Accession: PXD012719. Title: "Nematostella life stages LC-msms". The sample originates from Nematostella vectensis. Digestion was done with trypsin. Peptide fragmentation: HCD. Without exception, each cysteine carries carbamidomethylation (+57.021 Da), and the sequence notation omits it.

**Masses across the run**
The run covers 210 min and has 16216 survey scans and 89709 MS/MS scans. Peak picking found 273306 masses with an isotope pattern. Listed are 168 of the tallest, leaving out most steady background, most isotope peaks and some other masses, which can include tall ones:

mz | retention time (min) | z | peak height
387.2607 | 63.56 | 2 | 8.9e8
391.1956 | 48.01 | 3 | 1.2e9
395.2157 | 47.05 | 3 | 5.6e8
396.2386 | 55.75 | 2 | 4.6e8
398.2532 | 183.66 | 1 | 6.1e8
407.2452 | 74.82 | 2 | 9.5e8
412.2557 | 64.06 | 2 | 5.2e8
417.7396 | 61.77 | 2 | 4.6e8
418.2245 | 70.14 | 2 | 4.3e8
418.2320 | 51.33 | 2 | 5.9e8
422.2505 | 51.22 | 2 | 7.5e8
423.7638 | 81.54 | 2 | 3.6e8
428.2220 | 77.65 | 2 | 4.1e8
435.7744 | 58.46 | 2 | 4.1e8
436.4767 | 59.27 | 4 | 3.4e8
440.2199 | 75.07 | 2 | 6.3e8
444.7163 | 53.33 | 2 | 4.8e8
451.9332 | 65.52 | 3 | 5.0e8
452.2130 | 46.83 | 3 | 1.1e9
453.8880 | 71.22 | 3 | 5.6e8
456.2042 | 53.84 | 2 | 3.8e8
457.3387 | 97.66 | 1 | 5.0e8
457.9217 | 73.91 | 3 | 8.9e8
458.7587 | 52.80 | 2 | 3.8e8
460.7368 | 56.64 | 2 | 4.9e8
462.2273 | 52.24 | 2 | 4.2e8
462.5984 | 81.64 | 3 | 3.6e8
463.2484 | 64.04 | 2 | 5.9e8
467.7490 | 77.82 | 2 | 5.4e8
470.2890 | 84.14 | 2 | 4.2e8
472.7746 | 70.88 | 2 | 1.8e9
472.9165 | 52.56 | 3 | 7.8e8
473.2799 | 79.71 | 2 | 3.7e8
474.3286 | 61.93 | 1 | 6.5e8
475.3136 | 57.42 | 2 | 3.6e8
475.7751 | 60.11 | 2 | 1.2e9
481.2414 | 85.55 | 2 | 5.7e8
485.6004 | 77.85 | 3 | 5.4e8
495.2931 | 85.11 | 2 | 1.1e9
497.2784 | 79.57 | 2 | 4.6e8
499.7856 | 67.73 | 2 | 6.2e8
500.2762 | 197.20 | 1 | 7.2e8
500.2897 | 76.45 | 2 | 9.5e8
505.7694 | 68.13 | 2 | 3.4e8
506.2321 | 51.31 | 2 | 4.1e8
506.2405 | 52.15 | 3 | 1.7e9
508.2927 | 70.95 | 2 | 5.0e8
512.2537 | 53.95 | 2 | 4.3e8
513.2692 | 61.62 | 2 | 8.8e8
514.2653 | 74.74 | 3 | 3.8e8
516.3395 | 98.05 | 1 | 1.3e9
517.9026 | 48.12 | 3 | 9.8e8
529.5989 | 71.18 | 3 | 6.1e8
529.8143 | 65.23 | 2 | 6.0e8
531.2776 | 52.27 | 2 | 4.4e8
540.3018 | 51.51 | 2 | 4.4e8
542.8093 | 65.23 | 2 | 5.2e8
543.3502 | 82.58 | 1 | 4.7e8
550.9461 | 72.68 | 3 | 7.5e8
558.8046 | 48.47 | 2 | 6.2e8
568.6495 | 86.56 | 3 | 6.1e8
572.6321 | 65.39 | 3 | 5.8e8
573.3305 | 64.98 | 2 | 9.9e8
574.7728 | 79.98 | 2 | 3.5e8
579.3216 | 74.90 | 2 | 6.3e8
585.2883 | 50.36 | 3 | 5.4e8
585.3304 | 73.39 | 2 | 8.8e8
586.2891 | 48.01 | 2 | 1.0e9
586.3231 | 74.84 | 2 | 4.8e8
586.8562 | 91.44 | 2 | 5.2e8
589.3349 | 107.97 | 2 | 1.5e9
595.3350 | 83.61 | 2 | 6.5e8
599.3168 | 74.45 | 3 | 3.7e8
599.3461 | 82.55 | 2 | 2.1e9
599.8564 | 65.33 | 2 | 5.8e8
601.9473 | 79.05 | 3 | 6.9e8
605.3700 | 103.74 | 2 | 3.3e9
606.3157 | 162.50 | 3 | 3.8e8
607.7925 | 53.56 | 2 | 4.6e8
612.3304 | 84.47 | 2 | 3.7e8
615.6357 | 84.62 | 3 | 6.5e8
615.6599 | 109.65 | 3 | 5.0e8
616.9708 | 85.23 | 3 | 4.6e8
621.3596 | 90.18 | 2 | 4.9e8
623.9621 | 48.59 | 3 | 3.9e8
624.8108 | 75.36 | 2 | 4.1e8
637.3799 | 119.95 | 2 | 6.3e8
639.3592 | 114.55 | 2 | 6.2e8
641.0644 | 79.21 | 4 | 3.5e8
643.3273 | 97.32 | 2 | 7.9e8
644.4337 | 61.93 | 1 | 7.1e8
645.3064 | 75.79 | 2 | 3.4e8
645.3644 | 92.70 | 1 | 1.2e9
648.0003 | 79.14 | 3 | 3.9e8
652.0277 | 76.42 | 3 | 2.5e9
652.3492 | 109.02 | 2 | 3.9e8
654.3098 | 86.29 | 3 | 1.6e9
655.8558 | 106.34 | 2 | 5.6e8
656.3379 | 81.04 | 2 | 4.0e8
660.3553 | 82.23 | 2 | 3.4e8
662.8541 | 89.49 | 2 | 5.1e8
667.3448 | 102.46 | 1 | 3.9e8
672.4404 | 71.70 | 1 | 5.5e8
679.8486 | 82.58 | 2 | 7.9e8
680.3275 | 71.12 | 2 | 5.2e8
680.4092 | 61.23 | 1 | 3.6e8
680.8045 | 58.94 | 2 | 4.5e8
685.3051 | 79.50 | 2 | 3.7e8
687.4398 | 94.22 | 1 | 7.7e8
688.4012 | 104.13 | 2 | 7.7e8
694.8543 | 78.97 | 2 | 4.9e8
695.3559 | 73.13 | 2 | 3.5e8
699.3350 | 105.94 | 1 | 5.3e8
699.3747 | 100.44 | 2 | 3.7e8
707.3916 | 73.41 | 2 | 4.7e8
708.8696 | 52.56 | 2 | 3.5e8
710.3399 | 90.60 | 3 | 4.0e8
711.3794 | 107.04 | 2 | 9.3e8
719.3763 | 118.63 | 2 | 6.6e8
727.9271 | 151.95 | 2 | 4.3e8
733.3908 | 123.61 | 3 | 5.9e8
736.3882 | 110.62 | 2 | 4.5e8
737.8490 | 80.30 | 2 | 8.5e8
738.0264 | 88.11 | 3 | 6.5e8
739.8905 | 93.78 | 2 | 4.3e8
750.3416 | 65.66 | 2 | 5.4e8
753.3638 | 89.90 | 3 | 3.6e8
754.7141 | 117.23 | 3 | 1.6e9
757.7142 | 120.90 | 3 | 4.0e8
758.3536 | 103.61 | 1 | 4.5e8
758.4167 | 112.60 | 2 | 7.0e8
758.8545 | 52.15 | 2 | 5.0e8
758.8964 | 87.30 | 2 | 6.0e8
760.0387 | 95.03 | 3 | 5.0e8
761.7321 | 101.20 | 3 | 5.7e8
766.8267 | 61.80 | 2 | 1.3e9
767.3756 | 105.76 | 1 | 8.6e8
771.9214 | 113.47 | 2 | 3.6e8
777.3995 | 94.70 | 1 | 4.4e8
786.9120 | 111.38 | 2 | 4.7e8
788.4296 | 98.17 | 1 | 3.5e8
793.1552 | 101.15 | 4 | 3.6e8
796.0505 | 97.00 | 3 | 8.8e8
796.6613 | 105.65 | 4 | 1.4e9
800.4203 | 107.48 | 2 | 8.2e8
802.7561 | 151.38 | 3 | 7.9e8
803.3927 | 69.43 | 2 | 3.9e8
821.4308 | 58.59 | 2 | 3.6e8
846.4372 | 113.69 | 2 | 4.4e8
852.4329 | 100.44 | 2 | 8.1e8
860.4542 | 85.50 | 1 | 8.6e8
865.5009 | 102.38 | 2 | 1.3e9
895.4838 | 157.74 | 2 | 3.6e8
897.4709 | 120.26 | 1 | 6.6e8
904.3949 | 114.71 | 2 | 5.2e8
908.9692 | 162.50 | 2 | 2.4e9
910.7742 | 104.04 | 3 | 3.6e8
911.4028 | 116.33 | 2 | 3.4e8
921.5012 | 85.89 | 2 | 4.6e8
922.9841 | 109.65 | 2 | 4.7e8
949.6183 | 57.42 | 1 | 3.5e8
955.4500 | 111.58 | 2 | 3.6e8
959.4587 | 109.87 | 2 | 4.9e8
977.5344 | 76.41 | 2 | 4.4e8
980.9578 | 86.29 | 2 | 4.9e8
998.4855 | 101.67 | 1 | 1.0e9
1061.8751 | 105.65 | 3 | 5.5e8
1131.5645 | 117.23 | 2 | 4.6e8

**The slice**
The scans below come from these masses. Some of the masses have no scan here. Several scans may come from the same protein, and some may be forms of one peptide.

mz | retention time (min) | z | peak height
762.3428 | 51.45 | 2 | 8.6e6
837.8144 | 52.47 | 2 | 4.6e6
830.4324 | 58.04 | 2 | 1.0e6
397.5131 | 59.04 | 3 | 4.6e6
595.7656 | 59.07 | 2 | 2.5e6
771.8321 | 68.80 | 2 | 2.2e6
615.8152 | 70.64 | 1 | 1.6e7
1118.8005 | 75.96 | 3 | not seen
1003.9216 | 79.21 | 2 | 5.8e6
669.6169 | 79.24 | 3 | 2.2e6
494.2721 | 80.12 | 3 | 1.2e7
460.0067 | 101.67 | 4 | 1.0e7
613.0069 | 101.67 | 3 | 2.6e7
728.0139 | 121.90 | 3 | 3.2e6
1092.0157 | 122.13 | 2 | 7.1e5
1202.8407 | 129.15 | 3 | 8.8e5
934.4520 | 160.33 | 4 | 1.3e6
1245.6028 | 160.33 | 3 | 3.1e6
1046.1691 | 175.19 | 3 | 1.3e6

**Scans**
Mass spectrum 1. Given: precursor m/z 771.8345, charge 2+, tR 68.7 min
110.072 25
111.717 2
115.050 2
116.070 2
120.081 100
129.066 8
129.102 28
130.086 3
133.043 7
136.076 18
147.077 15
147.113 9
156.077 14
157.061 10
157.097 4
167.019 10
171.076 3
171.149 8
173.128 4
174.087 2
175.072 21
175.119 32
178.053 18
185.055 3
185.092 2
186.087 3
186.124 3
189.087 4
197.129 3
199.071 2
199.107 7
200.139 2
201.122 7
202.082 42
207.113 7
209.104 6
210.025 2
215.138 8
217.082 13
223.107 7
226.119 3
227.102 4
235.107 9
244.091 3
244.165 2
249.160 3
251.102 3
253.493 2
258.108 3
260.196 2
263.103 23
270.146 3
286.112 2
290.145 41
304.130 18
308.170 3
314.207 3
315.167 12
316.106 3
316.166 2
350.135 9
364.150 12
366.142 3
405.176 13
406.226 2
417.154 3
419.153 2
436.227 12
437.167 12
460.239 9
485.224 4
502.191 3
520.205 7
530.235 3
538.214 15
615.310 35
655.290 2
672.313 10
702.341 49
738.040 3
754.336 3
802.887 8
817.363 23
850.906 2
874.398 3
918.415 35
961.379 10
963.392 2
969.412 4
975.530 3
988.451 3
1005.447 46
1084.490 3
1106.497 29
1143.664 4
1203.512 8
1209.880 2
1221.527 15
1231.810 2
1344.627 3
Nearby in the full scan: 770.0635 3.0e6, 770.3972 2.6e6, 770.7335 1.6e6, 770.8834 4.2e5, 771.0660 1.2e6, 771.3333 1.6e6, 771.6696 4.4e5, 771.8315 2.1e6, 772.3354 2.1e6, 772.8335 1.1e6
Ion assignments:
120.081 → Imm-F
147.077 → a2
157.061 → b2-H2O
157.097 → internal SP-CO
171.076 → internal TS-H2O
175.072 → b2
175.119 → y1
185.092 → internal SP
189.087 → internal TS
199.071 → internal DT-H2O
207.113 → internal SF-CO
217.082 → internal DT
235.107 → internal SF
263.103 → internal FD
290.145 → y2
304.130 → b3-H2O
350.135 → internal SFD
364.150 → internal FDT
405.176 → y3
419.153 → b4-H2O
437.167 → b4
520.205 → b5-H2O
538.214 → b5
615.310 → y5
702.341 → y6
817.363 → y7
918.415 → y8
1005.447 → y9
1106.497 → y10
1203.512 → y11-H2O
1221.527 → y11
Best match: SSFDTSTDSPLDDR - 99%
Protein: Integrin beta (NEMVEDRAFT_v1g80868, A7RGD5)

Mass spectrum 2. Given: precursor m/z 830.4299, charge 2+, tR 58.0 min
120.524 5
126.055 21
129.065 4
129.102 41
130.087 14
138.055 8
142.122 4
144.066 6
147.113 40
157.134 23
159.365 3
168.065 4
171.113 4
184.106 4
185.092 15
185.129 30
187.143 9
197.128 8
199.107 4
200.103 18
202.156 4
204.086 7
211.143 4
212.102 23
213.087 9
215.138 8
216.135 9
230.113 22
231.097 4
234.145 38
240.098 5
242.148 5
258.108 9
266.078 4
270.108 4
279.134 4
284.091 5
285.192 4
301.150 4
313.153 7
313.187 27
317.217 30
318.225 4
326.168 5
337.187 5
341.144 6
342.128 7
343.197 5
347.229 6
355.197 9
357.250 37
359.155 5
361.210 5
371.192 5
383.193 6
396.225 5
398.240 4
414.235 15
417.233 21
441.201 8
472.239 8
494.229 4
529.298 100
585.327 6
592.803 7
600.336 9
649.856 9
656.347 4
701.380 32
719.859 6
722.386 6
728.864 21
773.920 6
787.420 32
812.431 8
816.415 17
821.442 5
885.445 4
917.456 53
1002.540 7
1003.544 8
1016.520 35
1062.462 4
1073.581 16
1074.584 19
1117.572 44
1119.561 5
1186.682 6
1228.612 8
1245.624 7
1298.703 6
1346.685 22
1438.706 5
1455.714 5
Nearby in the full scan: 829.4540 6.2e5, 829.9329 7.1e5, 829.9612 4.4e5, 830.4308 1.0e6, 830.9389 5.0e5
Ion assignments:
129.102 → y1-H2O
130.087 → y1-NH3
147.113 → y1
157.134 → a2
171.113 → internal GI
185.092 → internal PD-CO
185.129 → b2
200.103 → internal AQ
212.102 → internal QT-H2O
213.087 → internal PD
230.113 → internal QT
270.108 → internal PDG
285.192 → a3
301.150 → internal AQT
313.187 → b3
317.217 → y3
341.144 → internal APDG
383.193 → internal PDGI
396.225 → b4-H2O
414.235 → b4
529.298 → y5
600.336 → y6
701.380 → y7
728.864 → y14-H2O²⁺
816.415 → y8
917.456 → y9
1016.520 → y10
1117.572 → y11
1228.612 → y12-NH3
1245.624 → y12
1346.685 → y13
Best match: IAQTQTVTDTAPDGIK selected as M+1 - 90%
Protein: Integrin beta (NEMVEDRAFT_v1g80868, A7RGD5)

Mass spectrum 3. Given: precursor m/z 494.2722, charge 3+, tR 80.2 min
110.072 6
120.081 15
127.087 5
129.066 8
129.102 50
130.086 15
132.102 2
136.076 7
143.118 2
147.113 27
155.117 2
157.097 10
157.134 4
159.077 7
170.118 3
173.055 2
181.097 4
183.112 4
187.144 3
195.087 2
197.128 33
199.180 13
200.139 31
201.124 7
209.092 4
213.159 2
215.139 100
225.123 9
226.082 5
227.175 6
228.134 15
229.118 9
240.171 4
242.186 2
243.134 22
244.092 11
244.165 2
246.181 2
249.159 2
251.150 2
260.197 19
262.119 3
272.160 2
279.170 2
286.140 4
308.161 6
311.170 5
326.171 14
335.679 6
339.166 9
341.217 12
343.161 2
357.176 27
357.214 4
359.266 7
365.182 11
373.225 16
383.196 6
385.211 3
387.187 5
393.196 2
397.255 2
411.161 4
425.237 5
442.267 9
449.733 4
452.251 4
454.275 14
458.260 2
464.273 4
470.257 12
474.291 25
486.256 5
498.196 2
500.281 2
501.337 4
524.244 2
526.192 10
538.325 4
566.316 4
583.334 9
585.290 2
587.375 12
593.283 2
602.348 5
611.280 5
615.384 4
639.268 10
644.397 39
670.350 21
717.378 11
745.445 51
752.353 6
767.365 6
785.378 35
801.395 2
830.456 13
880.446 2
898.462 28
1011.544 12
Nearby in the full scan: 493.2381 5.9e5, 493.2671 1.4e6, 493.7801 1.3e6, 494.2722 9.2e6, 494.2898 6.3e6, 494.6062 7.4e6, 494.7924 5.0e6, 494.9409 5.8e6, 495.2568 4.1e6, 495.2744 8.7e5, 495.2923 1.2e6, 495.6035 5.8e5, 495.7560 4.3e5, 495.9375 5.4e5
Ion assignments:
110.072 → Imm-H
129.102 → y1-H2O
130.086 → y1-NH3
147.113 → y1
215.139 → a2
225.123 → b2-H2O
242.186 → y2-H2O
243.134 → b2
260.197 → y2
335.679 → y6²⁺
339.166 → b3-H2O
341.217 → internal NLL
357.176 → b3
393.196 → y7²⁺
397.255 → y3
411.161 → internal SEGH
442.267 → a4
449.733 → y8²⁺
452.251 → b4-H2O
454.275 → y4
470.257 → b4
566.316 → b5-NH3
670.350 → y6
767.365 → y7-H2O
785.378 → y7
880.446 → y8-H2O
898.462 → y8
1011.544 → y9
Best match: LENLLLDSEGHIK - 99%
Protein: Protein kinase domain-containing protein (NEMVEDRAFT_v1g155794, A8DVA9)

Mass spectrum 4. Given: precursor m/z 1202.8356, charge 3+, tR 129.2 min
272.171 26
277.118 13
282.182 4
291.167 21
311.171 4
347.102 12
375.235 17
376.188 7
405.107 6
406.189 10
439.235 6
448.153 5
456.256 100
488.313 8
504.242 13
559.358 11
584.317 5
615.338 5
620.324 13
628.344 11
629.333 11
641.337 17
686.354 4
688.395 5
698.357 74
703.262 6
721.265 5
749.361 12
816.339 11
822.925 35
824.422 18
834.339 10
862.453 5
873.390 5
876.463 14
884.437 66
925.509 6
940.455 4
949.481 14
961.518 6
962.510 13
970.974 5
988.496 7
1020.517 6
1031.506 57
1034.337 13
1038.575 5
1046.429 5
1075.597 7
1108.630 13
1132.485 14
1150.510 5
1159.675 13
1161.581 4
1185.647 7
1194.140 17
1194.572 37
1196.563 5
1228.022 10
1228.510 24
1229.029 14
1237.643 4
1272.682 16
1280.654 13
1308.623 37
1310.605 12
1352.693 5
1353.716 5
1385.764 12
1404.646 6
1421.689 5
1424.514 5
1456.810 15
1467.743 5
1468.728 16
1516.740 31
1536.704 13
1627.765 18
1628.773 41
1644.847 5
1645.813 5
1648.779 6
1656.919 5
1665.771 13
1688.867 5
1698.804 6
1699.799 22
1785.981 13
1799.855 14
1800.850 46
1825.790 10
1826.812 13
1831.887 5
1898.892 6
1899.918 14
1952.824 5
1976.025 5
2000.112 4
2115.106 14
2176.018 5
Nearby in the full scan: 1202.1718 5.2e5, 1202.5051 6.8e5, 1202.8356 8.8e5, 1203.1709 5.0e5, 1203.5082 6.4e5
Ion assignments:
272.171 → y2
347.102 → internal CGE
405.107 → internal CED
439.235 → y4-NH3
448.153 → internal TCGE
456.256 → y4
584.317 → y5
641.337 → y6
698.357 → y7
703.262 → b6-H2O
721.265 → b6
816.339 → b7-H2O
834.339 → b7
884.437 → y8
1031.506 → y9
1046.429 → b9-NH3
1132.485 → b10-H2O
1194.572 → y10
1228.022 → y20²⁺
1308.623 → y11
1404.646 → y12-NH3
1421.689 → y12
1536.704 → y13
1665.771 → y14
1825.790 → y15
Best match: LTCGECIQTSPECGWCEDLNYFWGGQPSPR selected as M+2 - 75%; or LTCGECIQ[+0.9840]TSPECGWCEDLNYFWGGQPSPR selected as M+1 - 20%
A deamidated peptide is hard to tell from a heavier isotope of the unmodified one.
Protein: Integrin beta (NEMVEDRAFT_v1g80868, A7RGD5)

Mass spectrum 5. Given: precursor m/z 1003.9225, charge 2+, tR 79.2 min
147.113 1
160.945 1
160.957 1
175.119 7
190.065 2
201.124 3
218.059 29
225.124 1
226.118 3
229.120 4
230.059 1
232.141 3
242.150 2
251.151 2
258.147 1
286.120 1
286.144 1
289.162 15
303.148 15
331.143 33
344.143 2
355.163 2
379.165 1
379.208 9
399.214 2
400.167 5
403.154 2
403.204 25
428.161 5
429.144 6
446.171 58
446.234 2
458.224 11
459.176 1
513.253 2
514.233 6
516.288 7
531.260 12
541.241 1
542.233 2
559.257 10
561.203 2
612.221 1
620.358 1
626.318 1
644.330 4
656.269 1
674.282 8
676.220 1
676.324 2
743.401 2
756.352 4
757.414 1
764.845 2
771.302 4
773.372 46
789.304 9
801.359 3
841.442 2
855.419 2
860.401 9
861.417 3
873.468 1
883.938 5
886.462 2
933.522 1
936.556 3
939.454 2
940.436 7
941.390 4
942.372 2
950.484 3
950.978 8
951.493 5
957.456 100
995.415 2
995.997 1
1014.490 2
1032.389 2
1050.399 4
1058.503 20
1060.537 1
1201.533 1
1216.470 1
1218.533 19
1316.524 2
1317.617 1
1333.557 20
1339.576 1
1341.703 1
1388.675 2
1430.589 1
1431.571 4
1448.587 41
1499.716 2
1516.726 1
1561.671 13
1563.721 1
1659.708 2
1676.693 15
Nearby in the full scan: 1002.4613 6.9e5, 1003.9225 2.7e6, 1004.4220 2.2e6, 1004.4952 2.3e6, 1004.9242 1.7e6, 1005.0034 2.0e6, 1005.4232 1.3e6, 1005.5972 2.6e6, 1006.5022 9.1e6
Ion assignments:
175.119 → y1
190.065 → a2
201.124 → internal ID-CO
218.059 → b2
229.120 → internal ID
232.141 → y2
289.162 → y3
303.148 → a3
331.143 → b3
344.143 → internal DID
403.204 → y4
428.161 → b4-H2O
446.171 → b4
516.288 → y5
531.260 → a5
541.241 → b5-H2O
559.257 → b5
656.269 → b6-H2O
674.282 → b6
676.324 → y6
756.352 → y7-NH3
771.302 → b7-H2O
773.372 → y7
789.304 → b7
860.401 → y8
939.454 → y9-H2O
940.436 → y9-NH3
957.456 → y9
995.415 → prec-NH3²⁺
1058.503 → y10
1216.470 → b11-H2O
1218.533 → y11
1316.524 → y12-NH3
1333.557 → y12
1430.589 → y13-H2O
1431.571 → y13-NH3
1448.587 → y13
1561.671 → y14
1676.693 → y15
Best match: CGIDIDDCTPSPCINGGR - 99%
Protein: EGF-like domain-containing protein (NEMVEDRAFT_v1g103841, A7S431)

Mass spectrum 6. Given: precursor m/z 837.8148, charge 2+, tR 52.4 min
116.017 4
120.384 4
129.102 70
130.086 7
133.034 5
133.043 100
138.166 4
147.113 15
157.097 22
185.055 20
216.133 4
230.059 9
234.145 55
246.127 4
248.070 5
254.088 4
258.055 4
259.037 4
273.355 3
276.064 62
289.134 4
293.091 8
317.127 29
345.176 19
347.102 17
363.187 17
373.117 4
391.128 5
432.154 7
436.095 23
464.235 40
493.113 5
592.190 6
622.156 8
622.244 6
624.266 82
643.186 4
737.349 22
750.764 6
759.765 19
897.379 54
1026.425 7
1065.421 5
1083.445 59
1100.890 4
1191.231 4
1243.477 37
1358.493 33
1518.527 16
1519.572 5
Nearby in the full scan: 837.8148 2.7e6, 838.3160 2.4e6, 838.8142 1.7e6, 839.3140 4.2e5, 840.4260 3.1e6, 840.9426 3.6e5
Ion assignments:
129.102 → a2
130.086 → y1-NH3
133.043 → Imm-C(cam)
147.113 → y1
157.097 → b2
216.133 → y2-H2O
234.145 → y2
248.070 → internal CD-CO
276.064 → internal CD
289.134 → a3
317.127 → b3
345.176 → y3-H2O
347.102 → internal CGE
363.187 → y3
373.117 → internal CTE-H2O
391.128 → internal CTE
432.154 → b4
436.095 → internal CDC
464.235 → y4
493.113 → internal CDCG
592.190 → b5
622.244 → y10²⁺
624.266 → y5
737.349 → y6
750.764 → y12-H2O²⁺
759.765 → y12²⁺
897.379 → y7
1026.425 → y8
1083.445 → y9
1243.477 → y10
1358.493 → y11
1518.527 → y12
Best match: GVCDCGECICTESK - 99%
Protein: Integrin beta (NEMVEDRAFT_v1g80868, A7RGD5)

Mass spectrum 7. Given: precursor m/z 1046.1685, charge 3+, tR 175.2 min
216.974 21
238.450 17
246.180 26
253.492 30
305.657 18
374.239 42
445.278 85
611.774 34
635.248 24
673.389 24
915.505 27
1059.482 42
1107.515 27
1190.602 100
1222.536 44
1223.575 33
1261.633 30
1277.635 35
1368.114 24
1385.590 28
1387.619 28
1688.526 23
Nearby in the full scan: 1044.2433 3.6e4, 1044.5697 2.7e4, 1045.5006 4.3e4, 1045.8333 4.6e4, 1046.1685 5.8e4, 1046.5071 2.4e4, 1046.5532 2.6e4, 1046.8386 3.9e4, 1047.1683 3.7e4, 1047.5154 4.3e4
Ion assignments:
246.180 → y2
374.239 → y3
445.278 → y4
635.248 → b5
673.389 → y6
915.505 → y8
1059.482 → b9
1190.602 → y11
1222.536 → b10
1277.635 → y12
1385.590 → b11
Best match: MPENYPVDLYYLMDLSGSMLEDIAQVK selected as M+2 - 90%
Protein: Integrin beta (NEMVEDRAFT_v1g80868, A7RGD5)

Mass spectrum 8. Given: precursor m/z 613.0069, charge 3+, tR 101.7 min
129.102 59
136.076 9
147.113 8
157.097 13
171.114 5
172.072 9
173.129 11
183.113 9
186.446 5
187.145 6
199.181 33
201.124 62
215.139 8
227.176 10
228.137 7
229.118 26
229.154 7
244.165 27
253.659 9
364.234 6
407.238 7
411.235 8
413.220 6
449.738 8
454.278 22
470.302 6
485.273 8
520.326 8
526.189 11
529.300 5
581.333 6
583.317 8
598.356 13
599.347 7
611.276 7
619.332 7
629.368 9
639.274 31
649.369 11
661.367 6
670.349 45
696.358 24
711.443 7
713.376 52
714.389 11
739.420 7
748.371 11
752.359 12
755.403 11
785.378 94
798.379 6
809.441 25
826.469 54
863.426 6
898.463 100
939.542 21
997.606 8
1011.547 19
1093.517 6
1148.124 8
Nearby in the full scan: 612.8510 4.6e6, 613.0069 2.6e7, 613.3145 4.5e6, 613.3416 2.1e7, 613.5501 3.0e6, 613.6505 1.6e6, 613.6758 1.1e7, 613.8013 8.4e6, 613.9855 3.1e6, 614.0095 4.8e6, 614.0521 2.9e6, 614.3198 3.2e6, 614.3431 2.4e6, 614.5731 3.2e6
Compared with scan 3, this peptide measures about 356.20 Da heavier. The peaks in common include scan 3's y1, y4, y6, y7, y8, y8²⁺ and y9. Shifted by that mass: that scan's b2 to 599.347 (b5 here), b3 to 713.376 (b6 here), b4 to 826.469 (b7 here).
Ion assignments:
129.102 → y1-H2O
147.113 → y1
199.181 → internal LL-CO
201.124 → a2
227.176 → internal LL
229.118 → b2
449.738 → y8²⁺
454.278 → y4
470.302 → b4
485.273 → internal KLEN
581.333 → b5-H2O
583.317 → y5
599.347 → b5
619.332 → b11-NH3²⁺
670.349 → y6
696.358 → b6-NH3
713.376 → b6
785.378 → y7
809.441 → b7-NH3
826.469 → b7
898.463 → y8
939.542 → b8
1011.547 → y9
Best match: DLKLENLLLDSEGHIK - 99%
Protein: Protein kinase domain-containing protein (NEMVEDRAFT_v1g155794, A8DVA9)

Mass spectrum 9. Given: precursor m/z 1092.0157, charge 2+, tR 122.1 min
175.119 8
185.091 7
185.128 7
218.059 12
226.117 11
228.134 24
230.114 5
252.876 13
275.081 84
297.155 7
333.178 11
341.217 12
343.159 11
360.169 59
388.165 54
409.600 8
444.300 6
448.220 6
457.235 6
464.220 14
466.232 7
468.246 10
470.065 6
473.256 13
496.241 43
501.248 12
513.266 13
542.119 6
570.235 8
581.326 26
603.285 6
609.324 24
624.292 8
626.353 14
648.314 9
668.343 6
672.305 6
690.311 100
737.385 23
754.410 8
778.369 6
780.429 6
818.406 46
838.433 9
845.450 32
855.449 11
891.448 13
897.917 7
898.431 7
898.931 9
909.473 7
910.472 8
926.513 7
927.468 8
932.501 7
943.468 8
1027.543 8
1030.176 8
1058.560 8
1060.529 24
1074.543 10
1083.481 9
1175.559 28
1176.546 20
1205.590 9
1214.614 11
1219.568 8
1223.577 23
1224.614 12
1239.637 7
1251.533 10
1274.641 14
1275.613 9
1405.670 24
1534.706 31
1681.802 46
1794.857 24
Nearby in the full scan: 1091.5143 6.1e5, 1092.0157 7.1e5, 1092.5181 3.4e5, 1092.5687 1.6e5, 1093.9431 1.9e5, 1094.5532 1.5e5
Ion assignments:
218.059 → b2
228.134 → internal GGI
275.081 → b3
333.178 → y3
341.217 → internal GGIL
360.169 → a4
388.165 → b4
464.220 → y4
473.256 → a5
501.248 → b5
648.314 → b6
672.305 → y6-H2O
690.311 → y6
818.406 → y7
1060.529 → y9
1175.559 → y10
1251.533 → b11
1274.641 → y11
1405.670 → y12
1534.706 → y13
1681.802 → y14
1794.857 → y15
Best match: CGGILFEMVDEIKPEMGEK selected as M+1 - 99%
Protein: Integrin beta (NEMVEDRAFT_v1g80868, A7RGD5)

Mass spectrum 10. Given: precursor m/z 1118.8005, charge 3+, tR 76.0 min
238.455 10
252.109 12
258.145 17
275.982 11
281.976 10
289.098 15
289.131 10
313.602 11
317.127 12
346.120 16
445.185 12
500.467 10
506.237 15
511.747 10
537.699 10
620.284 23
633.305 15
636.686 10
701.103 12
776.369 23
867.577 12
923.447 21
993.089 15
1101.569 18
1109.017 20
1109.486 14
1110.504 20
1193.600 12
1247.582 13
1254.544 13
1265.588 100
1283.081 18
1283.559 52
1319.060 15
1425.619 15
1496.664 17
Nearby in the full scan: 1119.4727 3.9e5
Ion assignments:
258.145 → y2-NH3
289.098 → internal CQ
289.131 → a3
317.127 → b3
445.185 → b4
506.237 → y4
620.284 → y5
633.305 → y12²⁺
776.369 → y7
923.447 → y8
1247.582 → y12-H2O
1254.544 → y22²⁺
1265.588 → y12
1425.619 → y13
1496.664 → y14
Best match: VGCQCNAGWTGEHCLQACPSGTFGVNCAQK - 90%
Protein: EGF-like domain-containing protein (NEMVEDRAFT_v1g117798, A7SGX9)

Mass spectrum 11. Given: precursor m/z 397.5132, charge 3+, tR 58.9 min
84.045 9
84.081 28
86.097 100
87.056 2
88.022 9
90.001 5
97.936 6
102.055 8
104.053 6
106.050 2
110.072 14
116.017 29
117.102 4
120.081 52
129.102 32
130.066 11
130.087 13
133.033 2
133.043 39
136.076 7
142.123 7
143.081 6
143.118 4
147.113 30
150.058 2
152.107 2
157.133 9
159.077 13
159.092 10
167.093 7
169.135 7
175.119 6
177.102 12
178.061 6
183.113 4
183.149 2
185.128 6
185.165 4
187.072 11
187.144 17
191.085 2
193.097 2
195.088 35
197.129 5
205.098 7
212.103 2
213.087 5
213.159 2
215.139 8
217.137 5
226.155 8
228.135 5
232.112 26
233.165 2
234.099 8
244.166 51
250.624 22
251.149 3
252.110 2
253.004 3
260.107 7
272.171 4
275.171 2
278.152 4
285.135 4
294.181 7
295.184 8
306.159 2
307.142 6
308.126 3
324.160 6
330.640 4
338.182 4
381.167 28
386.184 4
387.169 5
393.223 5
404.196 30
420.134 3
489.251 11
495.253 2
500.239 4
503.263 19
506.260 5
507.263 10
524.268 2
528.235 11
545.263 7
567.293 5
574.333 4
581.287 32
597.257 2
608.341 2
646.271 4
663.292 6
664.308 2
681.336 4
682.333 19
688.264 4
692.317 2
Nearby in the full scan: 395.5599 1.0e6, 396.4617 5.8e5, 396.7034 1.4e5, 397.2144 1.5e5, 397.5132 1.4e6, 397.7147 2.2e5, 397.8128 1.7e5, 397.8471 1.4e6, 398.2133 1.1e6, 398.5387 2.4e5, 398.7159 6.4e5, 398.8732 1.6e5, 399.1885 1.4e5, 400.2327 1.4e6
Ion assignments:
84.081 → Imm-K-NH3
110.072 → Imm-H
120.081 → Imm-F
129.102 → y1-H2O
130.087 → y1-NH3
133.043 → Imm-C(cam)
147.113 → y1
159.092 → Imm-W
167.093 → a2
191.085 → b3²⁺
195.088 → b2
226.155 → y2-H2O
244.166 → y2
381.167 → b3
386.184 → y3-H2O
387.169 → y3-NH3
404.196 → y3
420.134 → internal CVC
500.239 → a4
503.263 → y4
528.235 → b4
646.271 → y5-NH3
663.292 → y5
688.264 → b5
Best match: GHWFCVCPK - 99%
Protein: EGF-like domain-containing protein (NEMVEDRAFT_v1g103841, A7S431)

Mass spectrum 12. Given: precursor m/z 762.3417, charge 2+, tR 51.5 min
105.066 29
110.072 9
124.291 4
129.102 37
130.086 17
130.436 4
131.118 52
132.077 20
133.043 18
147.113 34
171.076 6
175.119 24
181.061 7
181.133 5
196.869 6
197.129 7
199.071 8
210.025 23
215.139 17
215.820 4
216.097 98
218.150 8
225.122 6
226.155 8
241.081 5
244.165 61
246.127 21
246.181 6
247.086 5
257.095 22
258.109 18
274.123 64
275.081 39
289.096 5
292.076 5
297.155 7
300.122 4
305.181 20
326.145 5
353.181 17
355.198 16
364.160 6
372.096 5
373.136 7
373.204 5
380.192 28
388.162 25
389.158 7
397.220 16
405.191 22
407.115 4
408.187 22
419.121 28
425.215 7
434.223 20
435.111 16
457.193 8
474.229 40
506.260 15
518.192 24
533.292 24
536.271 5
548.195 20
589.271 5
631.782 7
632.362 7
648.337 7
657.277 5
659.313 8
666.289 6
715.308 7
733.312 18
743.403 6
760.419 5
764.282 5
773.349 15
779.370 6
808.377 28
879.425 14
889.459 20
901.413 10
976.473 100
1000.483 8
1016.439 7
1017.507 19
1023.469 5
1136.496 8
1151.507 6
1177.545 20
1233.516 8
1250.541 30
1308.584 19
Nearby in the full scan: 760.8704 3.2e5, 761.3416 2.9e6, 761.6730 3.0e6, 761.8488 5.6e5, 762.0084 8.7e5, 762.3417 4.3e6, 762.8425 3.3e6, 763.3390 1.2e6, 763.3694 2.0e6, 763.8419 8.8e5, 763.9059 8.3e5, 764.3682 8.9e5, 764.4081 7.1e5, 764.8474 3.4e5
Ion assignments:
129.102 → y1-H2O
130.086 → y1-NH3
133.043 → Imm-C(cam)
147.113 → y1
216.097 → internal AGS
226.155 → y2-H2O
244.165 → y2
246.127 → a2
274.123 → b2
355.198 → y3-H2O
373.204 → y3
388.162 → b3
435.111 → internal CNC
536.271 → y4
548.195 → b4
808.377 → y7
879.425 → y8
976.473 → y9
1136.496 → y10
1233.516 → y11-NH3
1250.541 → y11
Best match: LCNCPAGSQYEPK - 90%
Protein: Integrin beta (NEMVEDRAFT_v1g80868, A7RGD5)

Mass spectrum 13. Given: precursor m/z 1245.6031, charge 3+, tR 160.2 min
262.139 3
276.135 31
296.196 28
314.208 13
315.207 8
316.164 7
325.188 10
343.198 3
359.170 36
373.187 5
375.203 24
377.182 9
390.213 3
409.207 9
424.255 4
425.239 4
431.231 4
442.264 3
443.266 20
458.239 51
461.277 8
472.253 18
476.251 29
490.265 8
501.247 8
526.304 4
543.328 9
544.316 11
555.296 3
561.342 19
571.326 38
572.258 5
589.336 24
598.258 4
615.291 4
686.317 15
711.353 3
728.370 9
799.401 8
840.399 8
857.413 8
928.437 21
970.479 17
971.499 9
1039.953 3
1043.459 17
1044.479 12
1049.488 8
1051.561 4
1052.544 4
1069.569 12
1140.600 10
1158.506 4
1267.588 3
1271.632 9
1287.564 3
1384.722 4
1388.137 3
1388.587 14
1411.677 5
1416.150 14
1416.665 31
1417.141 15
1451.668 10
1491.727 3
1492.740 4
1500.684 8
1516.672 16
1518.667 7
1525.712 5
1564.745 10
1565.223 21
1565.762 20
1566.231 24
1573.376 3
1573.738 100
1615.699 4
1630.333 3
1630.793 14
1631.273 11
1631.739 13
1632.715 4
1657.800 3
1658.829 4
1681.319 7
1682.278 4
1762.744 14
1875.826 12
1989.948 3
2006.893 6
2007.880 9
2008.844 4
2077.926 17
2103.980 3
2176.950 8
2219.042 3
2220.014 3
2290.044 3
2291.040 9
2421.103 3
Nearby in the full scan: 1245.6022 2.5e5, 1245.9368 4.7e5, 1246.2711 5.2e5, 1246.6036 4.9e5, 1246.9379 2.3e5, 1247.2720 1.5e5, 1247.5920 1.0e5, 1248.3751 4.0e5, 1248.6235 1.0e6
Ion assignments:
262.139 → y2
276.135 → internal FQ
316.164 → internal PFA
325.188 → internal QTL-H2O
343.198 → internal QTL
359.170 → internal FQT-H2O
373.187 → internal PFAG
375.203 → b3
377.182 → internal FQT
409.207 → y3
458.239 → b4-H2O
476.251 → b4
490.265 → internal FQTL
501.247 → internal PFAGQ
561.342 → a5
571.326 → b5-H2O
589.336 → b5
615.291 → internal PFAGQN
686.317 → y5
799.401 → y6
928.437 → y7
1043.459 → y8
1158.506 → y9
1388.587 → y11
1416.150 → y24²⁺
1451.668 → y25²⁺
1516.672 → y12
1564.745 → y27-H2O²⁺
1565.223 → y27-NH3²⁺
1573.738 → y27²⁺
1631.739 → y13
1762.744 → y14
1875.826 → y15
2006.893 → y16
2007.880 → y16 isotope
2077.926 → y17
2176.950 → y18
2290.044 → y19
Best match: VFQTLPFAGQNLELVAMLMDKTEDDELNYFDK - 99%
Protein: Cystatin domain-containing protein (NEMVEDRAFT_v1g188037, A7SC06)

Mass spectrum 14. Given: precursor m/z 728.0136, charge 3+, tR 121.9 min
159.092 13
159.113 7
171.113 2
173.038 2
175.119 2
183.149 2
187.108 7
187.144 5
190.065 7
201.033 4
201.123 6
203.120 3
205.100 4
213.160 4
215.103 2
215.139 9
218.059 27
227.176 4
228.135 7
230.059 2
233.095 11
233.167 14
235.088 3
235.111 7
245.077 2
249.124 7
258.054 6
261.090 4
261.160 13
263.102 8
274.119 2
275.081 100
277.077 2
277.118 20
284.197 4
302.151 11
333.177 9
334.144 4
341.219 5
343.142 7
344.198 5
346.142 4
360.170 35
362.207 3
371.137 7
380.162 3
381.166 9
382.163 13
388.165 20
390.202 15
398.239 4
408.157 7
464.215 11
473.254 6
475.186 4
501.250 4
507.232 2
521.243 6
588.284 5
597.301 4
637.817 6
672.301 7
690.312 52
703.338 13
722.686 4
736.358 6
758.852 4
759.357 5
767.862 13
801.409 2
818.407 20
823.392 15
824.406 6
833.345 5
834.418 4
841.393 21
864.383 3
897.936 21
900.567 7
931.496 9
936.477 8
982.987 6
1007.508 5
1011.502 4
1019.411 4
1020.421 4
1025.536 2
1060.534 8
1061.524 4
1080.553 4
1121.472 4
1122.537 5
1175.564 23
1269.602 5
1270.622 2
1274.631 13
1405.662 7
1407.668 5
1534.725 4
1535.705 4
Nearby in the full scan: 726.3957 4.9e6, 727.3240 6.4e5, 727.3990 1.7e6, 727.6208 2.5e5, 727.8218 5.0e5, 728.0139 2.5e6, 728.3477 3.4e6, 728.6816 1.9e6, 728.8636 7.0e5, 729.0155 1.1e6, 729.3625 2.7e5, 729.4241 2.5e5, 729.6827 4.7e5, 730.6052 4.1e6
Ion assignments:
171.113 → internal GI
187.108 → internal VD-CO
190.065 → a2
215.103 → internal VD
218.059 → b2
227.176 → internal IL
228.135 → internal GGI
233.095 → internal EM-CO
233.167 → internal LF-CO
245.077 → internal DE
249.124 → internal FE-CO
261.090 → internal EM
261.160 → internal LF
275.081 → b3
277.118 → internal FE
284.197 → internal GIL
333.177 → y3
341.219 → internal GGIL
346.142 → internal MVD
360.170 → a4
388.165 → b4
390.202 → internal LFE
408.157 → internal FEM
464.215 → y4
473.254 → a5
475.186 → internal EMVD
501.250 → b5
521.243 → internal LFEM
588.284 → y10²⁺
637.817 → y11²⁺
672.301 → y6-H2O
690.312 → y6
703.338 → y12²⁺
758.852 → y13-H2O²⁺
759.357 → b7-H2O
767.862 → y13²⁺
818.407 → y7
841.393 → y14²⁺
897.936 → y15²⁺
931.496 → y8
982.987 → y17²⁺
1011.502 → y18²⁺
1060.534 → y9
1175.564 → y10
1274.631 → y11
1405.662 → y12
1534.725 → y13
Best match: CGGILFEMVDEIKPEMGEK - 99%
Protein: Integrin beta (NEMVEDRAFT_v1g80868, A7RGD5)

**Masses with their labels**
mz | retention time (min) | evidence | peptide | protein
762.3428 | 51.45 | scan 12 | LCNCPAGSQYEPK | Integrin beta (A7RGD5)
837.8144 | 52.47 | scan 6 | GVCDCGECICTESK | Integrin beta (A7RGD5)
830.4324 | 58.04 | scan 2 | IAQTQTVTDTAPDGIK selected as M+1 | Integrin beta (A7RGD5)
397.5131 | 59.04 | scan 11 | GHWFCVCPK | EGF-like domain-containing protein (A7S431)
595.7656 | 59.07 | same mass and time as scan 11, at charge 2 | GHWFCVCPK | EGF-like domain-containing protein (A7S431)
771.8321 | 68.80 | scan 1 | SSFDTSTDSPLDDR | Integrin beta (A7RGD5)
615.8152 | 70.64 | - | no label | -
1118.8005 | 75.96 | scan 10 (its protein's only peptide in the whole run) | VGCQCNAGWTGEHCLQACPSGTFGVNCAQK | EGF-like domain-containing protein (A7SGX9) (rests on one peptide)
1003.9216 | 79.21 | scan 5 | CGIDIDDCTPSPCINGGR | EGF-like domain-containing protein (A7S431)
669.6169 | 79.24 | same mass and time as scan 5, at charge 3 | CGIDIDDCTPSPCINGGR | EGF-like domain-containing protein (A7S431)
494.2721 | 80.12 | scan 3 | LENLLLDSEGHIK | Protein kinase domain-containing protein (A8DVA9)
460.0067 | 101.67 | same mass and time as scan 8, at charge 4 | DLKLENLLLDSEGHIK | Protein kinase domain-containing protein (A8DVA9)
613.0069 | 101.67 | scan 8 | DLKLENLLLDSEGHIK | Protein kinase domain-containing protein (A8DVA9)
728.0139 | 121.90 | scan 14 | CGGILFEMVDEIKPEMGEK | Integrin beta (A7RGD5)
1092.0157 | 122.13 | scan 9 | CGGILFEMVDEIKPEMGEK selected as M+1 | Integrin beta (A7RGD5)
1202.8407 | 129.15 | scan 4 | LTCGECIQTSPECGWCEDLNYFWGGQPSPR selected as M+2 (uncertain) | Integrin beta (A7RGD5)
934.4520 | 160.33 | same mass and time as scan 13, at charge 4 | VFQTLPFAGQNLELVAMLMDKTEDDELNYFDK | Cystatin domain-containing protein (A7SC06)
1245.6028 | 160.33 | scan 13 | VFQTLPFAGQNLELVAMLMDKTEDDELNYFDK | Cystatin domain-containing protein (A7SC06)
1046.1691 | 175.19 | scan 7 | MPENYPVDLYYLMDLSGSMLEDIAQVK selected as M+2 | Integrin beta (A7RGD5)

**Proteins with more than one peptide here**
- Scans 1, 2, 4, 6, 7, 9, 12 and 14: 7 peptides of Integrin beta (NEMVEDRAFT_v1g80868, A7RGD5). These scans cover residues 17-46, 66-79, 105-131, 352-367, 475-487, 504-517 and 645-663 of its 771 residues.
- Scans 3 and 8: 2 peptides of Protein kinase domain-containing protein (NEMVEDRAFT_v1g155794, A8DVA9). These scans cover residues 89-104 of its 164 residues.
- Scans 5 and 11: 2 peptides of EGF-like domain-containing protein (NEMVEDRAFT_v1g103841, A7S431). These scans cover residues 264-281 and 365-373 of its 423 residues.